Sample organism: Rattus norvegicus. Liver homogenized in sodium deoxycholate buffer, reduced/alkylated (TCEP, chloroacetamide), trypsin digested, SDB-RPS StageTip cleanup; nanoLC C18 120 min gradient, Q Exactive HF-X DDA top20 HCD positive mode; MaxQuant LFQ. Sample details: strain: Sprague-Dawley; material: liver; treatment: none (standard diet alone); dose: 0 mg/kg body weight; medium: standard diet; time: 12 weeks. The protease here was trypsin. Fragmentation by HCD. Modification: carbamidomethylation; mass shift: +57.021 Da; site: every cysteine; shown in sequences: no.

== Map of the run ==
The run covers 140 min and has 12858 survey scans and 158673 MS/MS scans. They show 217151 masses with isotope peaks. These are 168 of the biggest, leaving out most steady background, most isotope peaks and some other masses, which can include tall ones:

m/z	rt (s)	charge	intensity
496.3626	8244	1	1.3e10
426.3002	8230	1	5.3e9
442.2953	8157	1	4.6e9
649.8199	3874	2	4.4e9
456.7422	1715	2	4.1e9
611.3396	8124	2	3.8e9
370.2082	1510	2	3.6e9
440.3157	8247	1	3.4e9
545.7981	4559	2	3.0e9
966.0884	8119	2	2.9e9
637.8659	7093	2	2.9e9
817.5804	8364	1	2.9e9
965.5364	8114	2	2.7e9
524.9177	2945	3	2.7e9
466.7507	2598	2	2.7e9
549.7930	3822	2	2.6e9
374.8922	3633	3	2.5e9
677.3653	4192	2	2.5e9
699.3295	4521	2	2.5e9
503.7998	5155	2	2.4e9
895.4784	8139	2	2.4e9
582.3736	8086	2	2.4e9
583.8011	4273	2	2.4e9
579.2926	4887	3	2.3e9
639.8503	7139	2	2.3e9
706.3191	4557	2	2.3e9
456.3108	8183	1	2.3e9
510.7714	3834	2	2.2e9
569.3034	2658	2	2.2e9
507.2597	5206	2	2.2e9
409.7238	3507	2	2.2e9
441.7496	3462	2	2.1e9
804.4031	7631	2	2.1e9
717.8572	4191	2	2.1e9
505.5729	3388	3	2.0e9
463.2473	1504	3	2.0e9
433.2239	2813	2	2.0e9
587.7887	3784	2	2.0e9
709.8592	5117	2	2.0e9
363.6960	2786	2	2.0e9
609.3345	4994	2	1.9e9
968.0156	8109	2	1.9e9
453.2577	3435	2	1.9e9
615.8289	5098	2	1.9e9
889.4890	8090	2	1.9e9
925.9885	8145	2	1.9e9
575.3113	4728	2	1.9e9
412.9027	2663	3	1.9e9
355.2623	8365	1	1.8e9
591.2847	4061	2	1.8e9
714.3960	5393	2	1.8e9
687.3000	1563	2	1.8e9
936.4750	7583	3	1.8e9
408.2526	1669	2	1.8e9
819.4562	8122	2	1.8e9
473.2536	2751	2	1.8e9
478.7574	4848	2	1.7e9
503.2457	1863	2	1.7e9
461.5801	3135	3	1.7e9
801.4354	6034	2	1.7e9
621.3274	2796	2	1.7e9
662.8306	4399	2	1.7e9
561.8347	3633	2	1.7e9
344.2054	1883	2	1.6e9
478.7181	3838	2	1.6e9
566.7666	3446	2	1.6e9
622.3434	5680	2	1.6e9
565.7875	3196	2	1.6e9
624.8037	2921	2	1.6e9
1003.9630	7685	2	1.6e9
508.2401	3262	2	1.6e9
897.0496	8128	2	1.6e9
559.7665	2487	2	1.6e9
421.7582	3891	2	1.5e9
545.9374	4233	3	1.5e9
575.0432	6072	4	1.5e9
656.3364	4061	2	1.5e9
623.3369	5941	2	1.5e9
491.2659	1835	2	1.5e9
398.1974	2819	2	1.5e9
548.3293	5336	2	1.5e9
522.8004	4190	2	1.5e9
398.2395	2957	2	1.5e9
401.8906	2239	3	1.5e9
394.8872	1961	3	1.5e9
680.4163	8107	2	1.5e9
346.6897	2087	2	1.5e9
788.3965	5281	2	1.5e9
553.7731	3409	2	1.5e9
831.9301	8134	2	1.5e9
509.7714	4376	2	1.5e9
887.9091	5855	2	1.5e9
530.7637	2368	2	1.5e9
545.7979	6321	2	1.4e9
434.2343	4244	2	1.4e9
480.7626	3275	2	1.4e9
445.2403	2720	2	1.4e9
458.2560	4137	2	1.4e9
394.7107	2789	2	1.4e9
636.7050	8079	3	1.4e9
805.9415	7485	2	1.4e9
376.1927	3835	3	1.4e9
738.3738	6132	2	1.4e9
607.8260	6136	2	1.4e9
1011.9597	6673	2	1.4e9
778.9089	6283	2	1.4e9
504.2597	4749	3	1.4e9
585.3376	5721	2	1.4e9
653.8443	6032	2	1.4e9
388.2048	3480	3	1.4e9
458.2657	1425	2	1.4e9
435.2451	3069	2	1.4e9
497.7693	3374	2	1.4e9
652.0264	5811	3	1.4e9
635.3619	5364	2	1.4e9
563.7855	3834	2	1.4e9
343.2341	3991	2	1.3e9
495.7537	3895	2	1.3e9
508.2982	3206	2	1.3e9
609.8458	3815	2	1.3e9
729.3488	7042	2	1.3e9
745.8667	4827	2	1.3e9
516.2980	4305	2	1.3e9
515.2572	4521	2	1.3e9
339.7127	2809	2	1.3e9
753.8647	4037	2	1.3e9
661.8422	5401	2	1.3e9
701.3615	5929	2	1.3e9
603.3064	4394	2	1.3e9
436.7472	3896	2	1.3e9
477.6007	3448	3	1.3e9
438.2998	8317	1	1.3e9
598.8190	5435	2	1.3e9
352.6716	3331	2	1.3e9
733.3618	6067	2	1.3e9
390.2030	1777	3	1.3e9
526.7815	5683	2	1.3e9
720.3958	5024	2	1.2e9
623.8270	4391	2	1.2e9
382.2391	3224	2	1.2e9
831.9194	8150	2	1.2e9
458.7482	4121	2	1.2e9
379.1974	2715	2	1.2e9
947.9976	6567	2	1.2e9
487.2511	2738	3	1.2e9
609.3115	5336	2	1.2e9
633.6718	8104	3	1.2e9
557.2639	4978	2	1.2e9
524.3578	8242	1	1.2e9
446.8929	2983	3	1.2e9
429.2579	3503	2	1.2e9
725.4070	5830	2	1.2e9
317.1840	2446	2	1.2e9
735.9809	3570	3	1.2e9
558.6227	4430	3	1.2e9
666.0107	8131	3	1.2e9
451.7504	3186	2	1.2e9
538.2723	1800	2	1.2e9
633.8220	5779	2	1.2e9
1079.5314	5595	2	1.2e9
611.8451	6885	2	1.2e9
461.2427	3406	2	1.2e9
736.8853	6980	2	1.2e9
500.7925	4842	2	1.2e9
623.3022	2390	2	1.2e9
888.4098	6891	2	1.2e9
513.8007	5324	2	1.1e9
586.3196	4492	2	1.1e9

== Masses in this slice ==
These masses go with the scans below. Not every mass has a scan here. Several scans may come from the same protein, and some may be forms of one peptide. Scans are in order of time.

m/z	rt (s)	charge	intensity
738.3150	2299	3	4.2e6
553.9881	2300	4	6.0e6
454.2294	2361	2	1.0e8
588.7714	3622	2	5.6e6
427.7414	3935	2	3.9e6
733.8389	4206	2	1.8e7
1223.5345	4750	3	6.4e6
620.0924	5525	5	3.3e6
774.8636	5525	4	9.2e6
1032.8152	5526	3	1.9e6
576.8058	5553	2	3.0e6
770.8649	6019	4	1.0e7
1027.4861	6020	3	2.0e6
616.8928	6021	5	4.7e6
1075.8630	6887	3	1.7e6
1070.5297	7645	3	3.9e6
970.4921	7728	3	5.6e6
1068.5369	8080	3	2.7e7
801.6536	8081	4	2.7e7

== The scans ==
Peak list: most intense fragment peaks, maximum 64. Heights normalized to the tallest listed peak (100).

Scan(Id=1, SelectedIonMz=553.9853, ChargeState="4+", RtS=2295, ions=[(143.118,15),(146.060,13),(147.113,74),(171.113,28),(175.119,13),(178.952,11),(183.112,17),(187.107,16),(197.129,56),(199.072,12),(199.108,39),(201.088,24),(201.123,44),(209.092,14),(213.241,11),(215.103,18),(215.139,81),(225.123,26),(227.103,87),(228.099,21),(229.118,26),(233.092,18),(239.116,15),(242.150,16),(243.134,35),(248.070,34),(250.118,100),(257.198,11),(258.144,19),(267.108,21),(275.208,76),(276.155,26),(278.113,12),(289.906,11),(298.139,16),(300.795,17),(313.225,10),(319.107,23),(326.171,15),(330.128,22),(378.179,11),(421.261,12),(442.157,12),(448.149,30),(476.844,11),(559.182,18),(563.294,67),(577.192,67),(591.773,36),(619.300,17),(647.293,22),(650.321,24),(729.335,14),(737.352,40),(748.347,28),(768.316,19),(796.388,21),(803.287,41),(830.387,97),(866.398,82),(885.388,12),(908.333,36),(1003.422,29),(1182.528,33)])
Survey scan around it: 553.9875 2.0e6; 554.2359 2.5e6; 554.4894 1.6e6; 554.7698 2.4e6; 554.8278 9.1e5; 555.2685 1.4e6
Peak labels: y1 = 147.11 | y2 = 275.21 | y6 = 619.30 | y7 = 748.35 | y7^3+ = 250.12 | y11 = 1182.53 | y11^2+ = 591.77 | b2 = 248.07 | b3 = 319.11 | b4 = 448.15 | b5 = 577.19 | b7 = 803.29 | y2-H2O = 257.20 | y3-NH3^2+ = 187.11 | y12-H2O^2+ = 647.29 | b5-H2O = 559.18 | internal PEA = 298.14 | internal PEV = 326.17 | internal AEE = 330.13
Call: SCAEEPEVEPEAHEGDGDKK (strong, 90%)
Source protein: Hepatoma-derived growth factor (Hdgf, Q8VHK7)

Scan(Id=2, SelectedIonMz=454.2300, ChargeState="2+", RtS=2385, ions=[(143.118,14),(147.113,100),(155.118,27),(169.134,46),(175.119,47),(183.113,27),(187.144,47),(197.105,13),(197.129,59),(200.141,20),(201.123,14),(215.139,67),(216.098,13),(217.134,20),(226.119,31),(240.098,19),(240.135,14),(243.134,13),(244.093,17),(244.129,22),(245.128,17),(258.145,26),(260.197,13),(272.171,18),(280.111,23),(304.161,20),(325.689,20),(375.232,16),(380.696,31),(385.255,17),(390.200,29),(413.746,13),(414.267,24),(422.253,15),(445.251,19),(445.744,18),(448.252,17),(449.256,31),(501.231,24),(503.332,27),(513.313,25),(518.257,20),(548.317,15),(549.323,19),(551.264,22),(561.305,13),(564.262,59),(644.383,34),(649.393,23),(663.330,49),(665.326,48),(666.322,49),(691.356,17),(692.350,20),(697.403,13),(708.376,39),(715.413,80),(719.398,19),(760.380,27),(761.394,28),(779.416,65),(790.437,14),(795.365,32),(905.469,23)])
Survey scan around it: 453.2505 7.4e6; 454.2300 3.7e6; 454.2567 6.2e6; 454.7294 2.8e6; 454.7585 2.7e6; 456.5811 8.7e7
Peak labels: y1 = 147.11 | y5 = 564.26 | y6 = 663.33 | y7 = 760.38 | y7^2+ = 380.70 | b2 = 245.13 | a2 = 217.13
Call: FPVSENSK (moderate, 75%)
Source protein: Nicotinamide phosphoribosyltransferase (Nampt, Q80Z29), if the peptide is right
Further peaks fit a co-eluting peptide: KAFM[Oxidation]GPLK/2 at m/z 454.26, with b2 = 200.14 | y2 = 260.20 | b5 = 551.26 | y5 = 561.31 | y6 = 708.38 | y7 = 779.42

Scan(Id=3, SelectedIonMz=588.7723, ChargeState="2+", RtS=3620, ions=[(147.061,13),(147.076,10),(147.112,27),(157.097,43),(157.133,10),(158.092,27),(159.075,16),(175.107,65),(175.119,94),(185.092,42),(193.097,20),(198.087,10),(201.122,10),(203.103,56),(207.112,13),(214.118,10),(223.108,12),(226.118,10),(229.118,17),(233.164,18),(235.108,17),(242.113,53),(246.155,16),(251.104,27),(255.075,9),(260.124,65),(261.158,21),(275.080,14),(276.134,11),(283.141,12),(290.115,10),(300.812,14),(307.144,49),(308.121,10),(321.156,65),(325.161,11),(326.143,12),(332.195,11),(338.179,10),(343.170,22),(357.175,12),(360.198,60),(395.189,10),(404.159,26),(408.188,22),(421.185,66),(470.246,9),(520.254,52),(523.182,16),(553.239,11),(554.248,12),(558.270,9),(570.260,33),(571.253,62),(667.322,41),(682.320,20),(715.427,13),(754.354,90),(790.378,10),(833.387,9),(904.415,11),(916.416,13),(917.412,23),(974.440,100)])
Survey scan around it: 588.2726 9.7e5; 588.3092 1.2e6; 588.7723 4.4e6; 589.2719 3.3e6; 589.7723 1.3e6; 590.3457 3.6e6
Peak labels: y1 = 147.11 | y2 = 307.14 | y3 = 421.19 | y4 = 520.25 | y5 = 667.32 | y6 = 754.35 | y7 = 917.41 | y8 = 974.44 | b2 = 203.10 | b3 = 260.12 | y2-NH3 = 290.12 | y3-NH3 = 404.16 | b2-H2O = 185.09 | b3-H2O = 242.11 | a2 = 175.11 | internal TG = 159.08 | internal SF-CO = 207.11 | internal VN = 214.12 | internal YS-CO = 223.11 | internal SF = 235.11 | internal YS = 251.10 | internal NC = 275.08 | internal GYS = 308.12
Call: TTGYSFVNCK (very strong, 99%)
Source protein: Elongation factor Ts, mitochondrial (Tsfm, Q9QYU2)

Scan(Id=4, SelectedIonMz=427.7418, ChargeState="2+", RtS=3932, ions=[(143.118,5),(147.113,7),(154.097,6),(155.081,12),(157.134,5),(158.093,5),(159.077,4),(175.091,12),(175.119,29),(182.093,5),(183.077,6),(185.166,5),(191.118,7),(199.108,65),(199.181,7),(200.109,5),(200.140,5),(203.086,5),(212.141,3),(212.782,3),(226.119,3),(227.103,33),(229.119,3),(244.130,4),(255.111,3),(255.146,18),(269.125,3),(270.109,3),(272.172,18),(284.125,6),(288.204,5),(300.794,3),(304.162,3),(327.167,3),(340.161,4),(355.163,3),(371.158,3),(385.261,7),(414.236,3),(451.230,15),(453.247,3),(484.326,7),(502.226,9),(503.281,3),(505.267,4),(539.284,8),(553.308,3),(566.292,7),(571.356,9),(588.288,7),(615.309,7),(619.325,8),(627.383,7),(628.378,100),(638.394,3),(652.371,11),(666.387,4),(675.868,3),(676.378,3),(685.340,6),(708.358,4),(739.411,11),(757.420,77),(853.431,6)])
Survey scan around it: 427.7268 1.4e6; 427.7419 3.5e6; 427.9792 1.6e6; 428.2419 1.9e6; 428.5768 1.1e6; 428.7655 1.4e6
Peak labels: y1 = 175.12 | y2 = 272.17 | y4 = 484.33 | y5 = 571.36 | y6 = 628.38 | y7 = 757.42 | b2 = 227.10 | b3 = 284.13 | b4 = 371.16 | y1-NH3 = 158.09 | y2-NH3 = 255.15 | y7-H2O = 739.41 | a2 = 199.11 | internal GSV-H2O = 226.12 | internal GSV = 244.13 | a2 isotope = 200.11
Call: PEGSVIPR (very strong, 99%)
Source protein: Nicotinamide phosphoribosyltransferase (Nampt, Q80Z29)

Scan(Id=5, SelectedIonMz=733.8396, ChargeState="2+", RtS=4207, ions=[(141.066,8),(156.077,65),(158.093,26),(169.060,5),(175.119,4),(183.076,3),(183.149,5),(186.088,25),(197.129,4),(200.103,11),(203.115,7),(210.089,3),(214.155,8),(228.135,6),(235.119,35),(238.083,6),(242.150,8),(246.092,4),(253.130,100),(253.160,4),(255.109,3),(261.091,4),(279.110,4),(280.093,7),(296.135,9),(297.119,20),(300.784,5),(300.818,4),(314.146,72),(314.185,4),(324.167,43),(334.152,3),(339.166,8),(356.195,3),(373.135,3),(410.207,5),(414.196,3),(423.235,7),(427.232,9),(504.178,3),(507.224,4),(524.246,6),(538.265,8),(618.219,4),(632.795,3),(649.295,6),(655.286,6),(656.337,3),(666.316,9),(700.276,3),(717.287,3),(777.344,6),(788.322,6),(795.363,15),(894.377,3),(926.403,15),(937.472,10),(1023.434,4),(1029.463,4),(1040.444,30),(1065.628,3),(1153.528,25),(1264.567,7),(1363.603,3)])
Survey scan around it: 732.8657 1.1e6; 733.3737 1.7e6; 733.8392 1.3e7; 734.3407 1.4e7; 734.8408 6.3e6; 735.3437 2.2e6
Peak labels: y1 = 156.08 | y2 = 253.13 | y3 = 324.17 | y4 = 423.24 | y5 = 538.27 | y6 = 666.32 | y7 = 795.36 | y8 = 926.40 | y9 = 1040.44 | y10 = 1153.53 | b2 = 186.09 | b3 = 314.15 | b4 = 427.23 | y2-H2O = 235.12 | y6-NH3 = 649.30 | y11-NH3 = 1264.57 | b2-NH3 = 169.06 | b3-H2O = 296.14 | b3-NH3 = 297.12 | b4-NH3 = 410.21 | b5-NH3 = 524.25 | b6-NH3 = 655.29 | a2 = 158.09 | internal AQ = 200.10 | internal QL-CO = 214.16 | internal LN = 228.14 | internal QL = 242.15 | internal NM = 246.09 | internal ME = 261.09 | internal QLN = 356.20 | internal EQD = 373.14 | internal QDVA = 414.20 | internal MEQD = 504.18
Call: NAQLNMEQDVAPH (very strong, 99%)
Source protein: Nicotinamide phosphoribosyltransferase (Nampt, Q80Z29)

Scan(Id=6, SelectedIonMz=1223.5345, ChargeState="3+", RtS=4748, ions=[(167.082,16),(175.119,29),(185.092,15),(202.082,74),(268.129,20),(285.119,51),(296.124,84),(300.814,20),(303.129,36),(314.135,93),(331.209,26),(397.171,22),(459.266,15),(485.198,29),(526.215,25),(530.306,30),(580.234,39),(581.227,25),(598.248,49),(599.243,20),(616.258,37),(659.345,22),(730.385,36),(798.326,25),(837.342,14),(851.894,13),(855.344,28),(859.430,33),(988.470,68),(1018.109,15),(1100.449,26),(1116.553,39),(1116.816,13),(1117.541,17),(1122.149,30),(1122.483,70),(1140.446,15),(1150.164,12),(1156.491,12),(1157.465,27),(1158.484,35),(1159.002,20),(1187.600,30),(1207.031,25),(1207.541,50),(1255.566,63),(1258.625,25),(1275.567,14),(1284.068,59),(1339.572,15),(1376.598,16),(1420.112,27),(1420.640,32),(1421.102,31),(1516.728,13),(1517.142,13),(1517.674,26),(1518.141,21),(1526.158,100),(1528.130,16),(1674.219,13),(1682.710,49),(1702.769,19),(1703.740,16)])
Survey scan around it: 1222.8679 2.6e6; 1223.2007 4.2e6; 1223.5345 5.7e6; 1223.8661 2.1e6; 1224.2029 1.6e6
Peak labels: y1 = 175.12 | y3 = 331.21 | y4 = 459.27 | y5 = 530.31 | y6 = 659.35 | y7 = 730.39 | y8 = 859.43 | y9 = 988.47 | y10 = 1116.55 | y11 = 1187.60 | y12 = 1258.63 | y14 = 1516.73 | y16 = 1702.77 | y16^2+ = 851.89 | y22^2+ = 1207.03 | y23^2+ = 1255.57 | y24^2+ = 1284.07 | y26^2+ = 1376.60 | y27^2+ = 1420.11 | y29^2+ = 1526.16 | y32^2+ = 1682.71 | y32^3+ = 1122.15 | b2 = 202.08 | b3 = 303.13 | b6 = 616.26 | b11 = 1100.45 | b12 = 1157.47 | y24-NH3^2+ = 1275.57 | y25-NH3^2+ = 1339.57 | y29-H2O^2+ = 1517.14 | y29-NH3^2+ = 1517.67 | y32-NH3^2+ = 1674.22 | b3-H2O = 285.12 | b6-H2O = 598.25 | b12-NH3 = 1140.45 | internal PS-H2O = 167.08 | internal PS = 185.09 | internal PSE-H2O = 296.12 | internal PSE = 314.14 | internal PDSGQ = 485.20 | internal PSEPD = 526.22 | y32^3+ isotope = 1122.48 | y22^2+ isotope = 1207.54
Call: NSTPSEPDSGQGPPPEEEEGEEEAAKEEAEAQGVR isolated at M+2 (very strong, 99%)
Source protein: Hepatoma-derived growth factor (Hdgf, Q8VHK7)

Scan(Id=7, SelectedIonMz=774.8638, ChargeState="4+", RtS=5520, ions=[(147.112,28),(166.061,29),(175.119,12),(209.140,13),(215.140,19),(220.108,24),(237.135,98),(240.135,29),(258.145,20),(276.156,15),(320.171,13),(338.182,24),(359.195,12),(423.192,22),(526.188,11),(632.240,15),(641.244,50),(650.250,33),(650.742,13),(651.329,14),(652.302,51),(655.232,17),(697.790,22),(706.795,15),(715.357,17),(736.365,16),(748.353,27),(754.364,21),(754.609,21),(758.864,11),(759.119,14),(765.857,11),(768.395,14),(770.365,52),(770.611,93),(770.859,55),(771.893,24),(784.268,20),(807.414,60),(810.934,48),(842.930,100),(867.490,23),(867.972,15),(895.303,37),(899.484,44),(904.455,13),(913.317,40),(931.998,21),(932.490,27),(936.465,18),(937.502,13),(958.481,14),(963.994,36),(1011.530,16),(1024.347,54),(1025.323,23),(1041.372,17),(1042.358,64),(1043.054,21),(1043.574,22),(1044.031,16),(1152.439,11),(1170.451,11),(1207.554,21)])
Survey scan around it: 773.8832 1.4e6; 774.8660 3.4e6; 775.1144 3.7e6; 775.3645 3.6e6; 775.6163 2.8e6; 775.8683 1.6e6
Peak labels: y1 = 147.11 | y2 = 276.16 | y3 = 423.19 | y6 = 748.35 | y8 = 958.48 | y12^2+ = 715.36 | y13^2+ = 771.89 | y14^2+ = 807.41 | y15^2+ = 842.93 | y16^2+ = 899.48 | y17^2+ = 963.99 | b5 = 526.19 | b6 = 655.23 | b7 = 784.27 | b8 = 913.32 | b9 = 1042.36 | b10 = 1170.45 | b11^2+ = 650.25 | b12^2+ = 706.80 | y2-H2O = 258.15 | y15-CH4SO^2+ = 810.93 | y17-CH4SO^2+ = 932.00 | b8-H2O = 895.30 | b9-H2O = 1024.35 | b10-H2O = 1152.44 | b11-H2O^2+ = 641.24 | b12-H2O^2+ = 697.79 | precursor-CH4SO^4+ = 758.86 | precursor-H2O^4+ = 770.37 | precursor-NH3^4+ = 770.61 | precursor-CH4SO^4+ isotope = 759.12 | precursor-NH3^4+ isotope = 770.86
Call: ESGDHEEEEKEIAALEGERPLPVEM[Oxidation]EK (very strong, 99%)
Source protein: Hepatoma-derived growth factor (Hdgf, Q8VHK7)

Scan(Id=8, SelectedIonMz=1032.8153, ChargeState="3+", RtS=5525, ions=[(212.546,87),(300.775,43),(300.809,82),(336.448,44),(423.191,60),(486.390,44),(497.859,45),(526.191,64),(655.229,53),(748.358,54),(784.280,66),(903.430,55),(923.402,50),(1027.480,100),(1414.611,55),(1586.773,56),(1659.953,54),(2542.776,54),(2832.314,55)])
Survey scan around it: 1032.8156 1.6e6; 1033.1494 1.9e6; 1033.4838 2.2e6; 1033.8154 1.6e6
Same neutral mass as scan 7, in a different charge state and at about the same time. Shared peaks include scan 7's b5, b6, b7, y3 and y6.
Peak labels: y3 = 423.19 | y6 = 748.36 | b5 = 526.19 | b6 = 655.23 | b7 = 784.28
Call: ESGDHEEEEKEIAALEGERPLPVEM[Oxidation]EK (weak, 60%)
Source protein: Hepatoma-derived growth factor (Hdgf, Q8VHK7), if the peptide is right

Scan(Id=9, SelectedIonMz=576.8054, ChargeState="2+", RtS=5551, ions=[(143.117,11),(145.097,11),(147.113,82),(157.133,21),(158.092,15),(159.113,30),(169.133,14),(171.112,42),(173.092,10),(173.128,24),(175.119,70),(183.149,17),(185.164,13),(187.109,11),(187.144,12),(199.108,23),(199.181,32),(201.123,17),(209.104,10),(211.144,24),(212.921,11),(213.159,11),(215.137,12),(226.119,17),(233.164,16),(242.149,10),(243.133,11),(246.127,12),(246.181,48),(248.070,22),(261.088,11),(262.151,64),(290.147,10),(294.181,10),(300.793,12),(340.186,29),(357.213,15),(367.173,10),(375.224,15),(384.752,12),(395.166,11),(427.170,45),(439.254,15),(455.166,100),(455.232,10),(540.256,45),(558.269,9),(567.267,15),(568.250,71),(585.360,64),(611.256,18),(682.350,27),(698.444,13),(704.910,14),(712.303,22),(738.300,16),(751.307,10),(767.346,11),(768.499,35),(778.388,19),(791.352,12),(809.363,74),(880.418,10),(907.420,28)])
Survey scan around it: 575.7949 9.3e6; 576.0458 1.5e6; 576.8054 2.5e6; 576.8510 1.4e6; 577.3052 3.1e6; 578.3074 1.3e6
Peak labels: y1 = 147.11 | y2 = 246.18 | y3 = 375.22 | y5 = 585.36 | y6 = 698.44 | b2 = 261.09 | b4 = 455.17 | b5 = 568.25 | b7 = 778.39 | y3-H2O = 357.21 | a4 = 427.17 | a5 = 540.26 | internal PIE = 340.19 | internal PIEV = 439.25
Call: YD[Dehydrated]GHLPIEVK (strong, 85%)
Source protein: Nicotinamide phosphoribosyltransferase (Nampt, Q80Z29)

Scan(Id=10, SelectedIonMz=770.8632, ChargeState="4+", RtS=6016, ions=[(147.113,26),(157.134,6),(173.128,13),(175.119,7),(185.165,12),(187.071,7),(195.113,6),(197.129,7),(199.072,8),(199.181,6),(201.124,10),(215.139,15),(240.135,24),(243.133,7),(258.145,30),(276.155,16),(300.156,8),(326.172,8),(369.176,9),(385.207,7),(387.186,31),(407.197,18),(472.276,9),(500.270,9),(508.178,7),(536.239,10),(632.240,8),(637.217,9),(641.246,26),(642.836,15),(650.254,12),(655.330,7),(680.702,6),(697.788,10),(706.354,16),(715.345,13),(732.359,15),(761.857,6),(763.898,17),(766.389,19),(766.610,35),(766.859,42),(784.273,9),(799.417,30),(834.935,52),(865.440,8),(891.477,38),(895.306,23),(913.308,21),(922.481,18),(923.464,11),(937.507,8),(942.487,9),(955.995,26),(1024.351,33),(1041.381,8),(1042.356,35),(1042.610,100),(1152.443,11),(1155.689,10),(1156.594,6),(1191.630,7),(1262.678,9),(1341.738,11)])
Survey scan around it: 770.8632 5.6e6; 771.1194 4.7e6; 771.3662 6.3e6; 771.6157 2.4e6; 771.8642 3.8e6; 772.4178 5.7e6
Relative to scan 7, the neutral mass is about 16.00 Da lighter. Shared peaks include scan 7's b7, b8, b9, b11^2+, y1 and y2. Shifted by that mass, divided by the ion's charge: scan 7's y3 to 407.20, y6 to 732.36, y8 to 942.49, y13^2+ to 763.90, y14^2+ to 799.42.
Peak labels: y1 = 147.11 | y2 = 276.16 | y3 = 407.20 | y4 = 536.24 | y6 = 732.36 | y8 = 942.49 | y11^2+ = 642.84 | y13^2+ = 763.90 | y14^2+ = 799.42 | y15^2+ = 834.94 | y16^2+ = 891.48 | y17^2+ = 956.00 | y20^3+ = 766.39 | b7 = 784.27 | b8 = 913.31 | b9 = 1042.36 | b11^2+ = 650.25 | y2-H2O = 258.15 | b2-H2O = 199.07 | b5-H2O = 508.18 | b6-H2O = 637.22 | b8-H2O = 895.31 | b9-H2O = 1024.35 | b10-H2O = 1152.44 | b11-H2O^2+ = 641.25 | b12-H2O^2+ = 697.79 | precursor-NH3^4+ = 766.61 | internal EG = 187.07 | internal PV = 197.13 | internal EI-CO = 215.14 | internal EI = 243.13 | internal LEG = 300.16 | internal PVE = 326.17 | internal EEK-H2O = 369.18 | internal EIAA = 385.21 | internal EEK = 387.19 | internal EKEI = 500.27 | precursor-NH3^4+ isotope = 766.86
Call: ESGDHEEEEKEIAALEGERPLPVEMEK (very strong, 99%)
Source protein: Hepatoma-derived growth factor (Hdgf, Q8VHK7)

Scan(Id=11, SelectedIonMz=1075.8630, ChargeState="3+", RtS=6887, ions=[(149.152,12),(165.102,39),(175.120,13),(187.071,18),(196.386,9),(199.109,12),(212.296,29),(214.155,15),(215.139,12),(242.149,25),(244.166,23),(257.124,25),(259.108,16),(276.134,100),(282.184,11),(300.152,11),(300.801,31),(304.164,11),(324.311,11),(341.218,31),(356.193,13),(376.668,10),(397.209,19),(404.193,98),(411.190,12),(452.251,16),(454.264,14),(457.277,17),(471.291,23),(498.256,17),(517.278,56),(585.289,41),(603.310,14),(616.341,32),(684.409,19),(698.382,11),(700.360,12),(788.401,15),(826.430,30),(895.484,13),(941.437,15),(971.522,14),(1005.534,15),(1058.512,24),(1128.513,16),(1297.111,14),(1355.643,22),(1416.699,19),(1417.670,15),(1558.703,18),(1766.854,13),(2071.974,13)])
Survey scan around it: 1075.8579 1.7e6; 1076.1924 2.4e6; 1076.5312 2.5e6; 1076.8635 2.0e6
Peak labels: y3 = 397.21 | y3^2+ = 199.11 | y4 = 498.26 | y5 = 585.29 | y6 = 698.38 | y7 = 826.43 | b2 = 276.13 | b3 = 404.19 | b4 = 517.28 | b5 = 616.34 | b8 = 971.52 | y23-NH3^2+ = 1297.11 | b2-NH3 = 259.11 | b24-H2O^2+ = 1355.64 | internal QL-CO = 214.16 | internal LT = 215.14 | internal QL = 242.15 | internal QQ = 257.12 | internal QLV = 341.22 | internal VQQ = 356.19
Call: FQQLVQQVALGTM[Oxidation]AHCQNLTDQLSTYSK (strong, 90%)
Source protein: Elongation factor Ts, mitochondrial (Tsfm, Q9QYU2)

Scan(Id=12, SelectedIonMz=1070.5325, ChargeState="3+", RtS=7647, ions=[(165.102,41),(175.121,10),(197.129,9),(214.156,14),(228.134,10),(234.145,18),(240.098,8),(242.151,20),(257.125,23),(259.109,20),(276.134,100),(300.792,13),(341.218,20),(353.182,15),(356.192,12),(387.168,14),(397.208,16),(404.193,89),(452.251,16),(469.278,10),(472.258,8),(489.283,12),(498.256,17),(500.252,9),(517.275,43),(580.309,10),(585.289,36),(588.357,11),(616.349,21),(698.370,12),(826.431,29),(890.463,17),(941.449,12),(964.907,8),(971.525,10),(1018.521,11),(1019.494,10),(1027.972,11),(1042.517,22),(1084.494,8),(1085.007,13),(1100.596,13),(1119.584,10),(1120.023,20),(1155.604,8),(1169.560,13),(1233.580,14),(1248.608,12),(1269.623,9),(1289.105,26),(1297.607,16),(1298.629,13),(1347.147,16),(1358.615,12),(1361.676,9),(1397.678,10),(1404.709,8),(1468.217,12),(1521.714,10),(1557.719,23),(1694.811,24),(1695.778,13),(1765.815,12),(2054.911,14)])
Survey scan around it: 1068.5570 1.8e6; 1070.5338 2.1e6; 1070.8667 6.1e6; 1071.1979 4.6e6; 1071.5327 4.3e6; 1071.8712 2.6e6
Against scan 11, this peptide measures about 15.99 Da lighter. Shared peaks include that scan's b4, b5, b8, y3, y4, y5, y6 and y7.
Peak labels: y2 = 234.15 | y3 = 397.21 | y4 = 498.26 | y5 = 585.29 | y6 = 698.37 | y7 = 826.43 | y8 = 941.45 | y9 = 1042.52 | y10 = 1155.60 | y11 = 1269.62 | y12 = 1397.68 | y13 = 1557.72 | y14 = 1694.81 | y15 = 1765.82 | y18 = 2054.91 | y18^2+ = 1027.97 | y19^2+ = 1084.49 | y20^2+ = 1120.02 | y21^2+ = 1169.56 | y22^2+ = 1233.58 | y23^2+ = 1297.61 | y24^2+ = 1347.15 | b2 = 276.13 | b3 = 404.19 | b4 = 517.28 | b5 = 616.35 | b8 = 971.53 | y23-NH3^2+ = 1289.11 | b2-NH3 = 259.11 | b3-NH3 = 387.17 | b4-NH3 = 500.25 | b18-NH3^2+ = 1019.49 | a4 = 489.28 | internal QL-CO = 214.16 | internal VQ = 228.13 | internal QL = 242.15 | internal QQ = 257.13 | internal QLV = 341.22 | internal VQQ = 356.19 | internal QQLV = 469.28
Call: FQQLVQQVALGTMAHCQNLTDQLSTYSK (very strong, 99%)
Source protein: Elongation factor Ts, mitochondrial (Tsfm, Q9QYU2)

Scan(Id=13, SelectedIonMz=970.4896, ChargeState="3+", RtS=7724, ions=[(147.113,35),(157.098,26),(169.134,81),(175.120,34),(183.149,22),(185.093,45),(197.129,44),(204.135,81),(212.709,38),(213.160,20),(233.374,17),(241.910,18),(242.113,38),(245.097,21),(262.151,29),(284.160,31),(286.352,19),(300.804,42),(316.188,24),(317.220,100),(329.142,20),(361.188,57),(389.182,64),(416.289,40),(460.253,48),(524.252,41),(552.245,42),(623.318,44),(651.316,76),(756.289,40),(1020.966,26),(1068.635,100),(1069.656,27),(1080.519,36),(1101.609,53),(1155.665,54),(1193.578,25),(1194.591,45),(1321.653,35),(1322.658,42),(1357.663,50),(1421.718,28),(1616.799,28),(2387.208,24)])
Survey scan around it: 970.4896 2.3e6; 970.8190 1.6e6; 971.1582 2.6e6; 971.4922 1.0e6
Peak labels: y1 = 147.11 | y2 = 204.14 | y3 = 317.22 | y4 = 416.29 | y10 = 1068.64 | y11 = 1155.67 | b2 = 197.13 | b3 = 284.16 | b6 = 651.32 | a2 = 169.13 | a6 = 623.32 | internal PSG = 242.11 | internal PSGF = 389.18 | internal PSGFY = 552.25
Call: VPSGFYVGSYVHGEM[Oxidation]QSPSLQNLVLGK (strong, 90%)
Source protein: Elongation factor Ts, mitochondrial (Tsfm, Q9QYU2)

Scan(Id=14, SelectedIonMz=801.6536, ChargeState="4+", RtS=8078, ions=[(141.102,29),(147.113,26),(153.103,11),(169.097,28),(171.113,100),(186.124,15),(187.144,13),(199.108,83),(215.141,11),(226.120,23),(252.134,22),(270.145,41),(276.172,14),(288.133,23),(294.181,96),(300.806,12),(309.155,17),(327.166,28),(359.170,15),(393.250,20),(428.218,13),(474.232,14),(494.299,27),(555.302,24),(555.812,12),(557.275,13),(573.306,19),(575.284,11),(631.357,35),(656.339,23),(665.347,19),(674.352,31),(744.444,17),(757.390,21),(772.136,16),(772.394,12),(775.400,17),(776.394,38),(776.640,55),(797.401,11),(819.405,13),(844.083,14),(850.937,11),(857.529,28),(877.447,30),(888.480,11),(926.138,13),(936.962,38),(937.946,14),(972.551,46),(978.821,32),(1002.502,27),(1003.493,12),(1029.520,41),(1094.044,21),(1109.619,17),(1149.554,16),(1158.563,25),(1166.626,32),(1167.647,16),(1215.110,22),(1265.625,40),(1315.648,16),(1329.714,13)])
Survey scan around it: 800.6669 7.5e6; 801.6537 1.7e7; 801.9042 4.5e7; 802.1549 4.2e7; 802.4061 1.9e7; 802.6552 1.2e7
Peak labels: y1 = 147.11 | y2 = 294.18 | y3 = 393.25 | y4 = 494.30 | y5 = 631.36 | y6 = 744.44 | y7 = 857.53 | y8 = 972.55 | y9 = 1109.62 | y9^2+ = 555.30 | y10 = 1166.63 | y11 = 1329.71 | y11^2+ = 665.35 | y14^2+ = 850.94 | y16^2+ = 936.96 | y18^2+ = 1029.52 | y19^2+ = 1094.04 | y20^2+ = 1158.56 | y21^2+ = 1215.11 | y22^2+ = 1265.63 | y22^3+ = 844.08 | y24^3+ = 926.14 | y26^3+ = 978.82 | y27^3+ = 1002.50 | y28^4+ = 776.39 | b2 = 199.11 | b3 = 270.15 | b4 = 327.17 | b5 = 428.22 | b6 = 575.28 | b7 = 674.35 | b8 = 775.40 | b9 = 888.48 | b18^2+ = 937.95 | y2-H2O = 276.17 | y20-H2O^2+ = 1149.55 | b3-H2O = 252.13 | b4-H2O = 309.16 | b6-H2O = 557.28 | b7-H2O = 656.34 | b8-H2O = 757.39 | a2 = 171.11 | precursor-NH3^4+ = 797.40 | internal PA-CO = 141.10 | internal PA = 169.10 | internal GK = 186.12 | internal TL-CO = 187.14 | internal TL = 215.14 | internal PAG = 226.12 | internal PAGTF = 474.23 | internal PAGTFV = 573.31 | y28^4+ isotope = 776.64
Call: TPAGTFVTLEEGKGDLEEYGHDLLHTVFK (very strong, 99%)
Source protein: Nicotinamide phosphoribosyltransferase (Nampt, Q80Z29)

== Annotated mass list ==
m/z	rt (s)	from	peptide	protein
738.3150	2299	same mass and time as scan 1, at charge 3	SCAEEPEVEPEAHEGDGDKK	Hdgf
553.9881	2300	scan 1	SCAEEPEVEPEAHEGDGDKK	Hdgf
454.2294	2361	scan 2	FPVSENSK (uncertain)	Nampt, if the peptide is right
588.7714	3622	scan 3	TTGYSFVNCK	Tsfm
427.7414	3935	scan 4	PEGSVIPR	Nampt
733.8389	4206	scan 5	NAQLNMEQDVAPH	Nampt
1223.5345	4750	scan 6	NSTPSEPDSGQGPPPEEEEGEEEAAKEEAEAQGVR isolated at M+2	Hdgf
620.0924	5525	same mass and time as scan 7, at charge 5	ESGDHEEEEKEIAALEGERPLPVEM[Oxidation]EK	Hdgf
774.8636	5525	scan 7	ESGDHEEEEKEIAALEGERPLPVEM[Oxidation]EK	Hdgf
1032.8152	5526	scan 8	ESGDHEEEEKEIAALEGERPLPVEM[Oxidation]EK (uncertain)	Hdgf, if the peptide is right
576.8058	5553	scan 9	YD[Dehydrated]GHLPIEVK	Nampt
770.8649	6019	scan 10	ESGDHEEEEKEIAALEGERPLPVEMEK	Hdgf
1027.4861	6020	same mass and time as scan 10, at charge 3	ESGDHEEEEKEIAALEGERPLPVEMEK	Hdgf
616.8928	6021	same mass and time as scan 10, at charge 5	ESGDHEEEEKEIAALEGERPLPVEMEK	Hdgf
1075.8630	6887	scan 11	FQQLVQQVALGTM[Oxidation]AHCQNLTDQLSTYSK	Tsfm
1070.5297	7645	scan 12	FQQLVQQVALGTMAHCQNLTDQLSTYSK	Tsfm
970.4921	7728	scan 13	VPSGFYVGSYVHGEM[Oxidation]QSPSLQNLVLGK	Tsfm
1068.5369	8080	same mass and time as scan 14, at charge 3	TPAGTFVTLEEGKGDLEEYGHDLLHTVFK	Nampt
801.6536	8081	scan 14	TPAGTFVTLEEGKGDLEEYGHDLLHTVFK	Nampt

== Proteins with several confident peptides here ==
- Scans 1, 6, 7 and 10: 3 peptides of Hepatoma-derived growth factor (Hdgf, Q8VHK7). These scans cover residues 107-126 and 171-232 of its 237 residues. Scan 8 may belong here too.
- Scans 3, 11, 12 and 13: 3 peptides of Elongation factor Ts, mitochondrial (Tsfm, Q9QYU2). These scans cover residues 55-64, 133-160 and 206-232 of its 324 residues.
- Scans 4, 5, 9 and 14: 4 peptides of Nicotinamide phosphoribosyltransferase (Nampt, Q80Z29). These scans cover residues 108-117, 120-127, 435-463 and 479-491 of its 491 residues. Scan 2 may belong here too.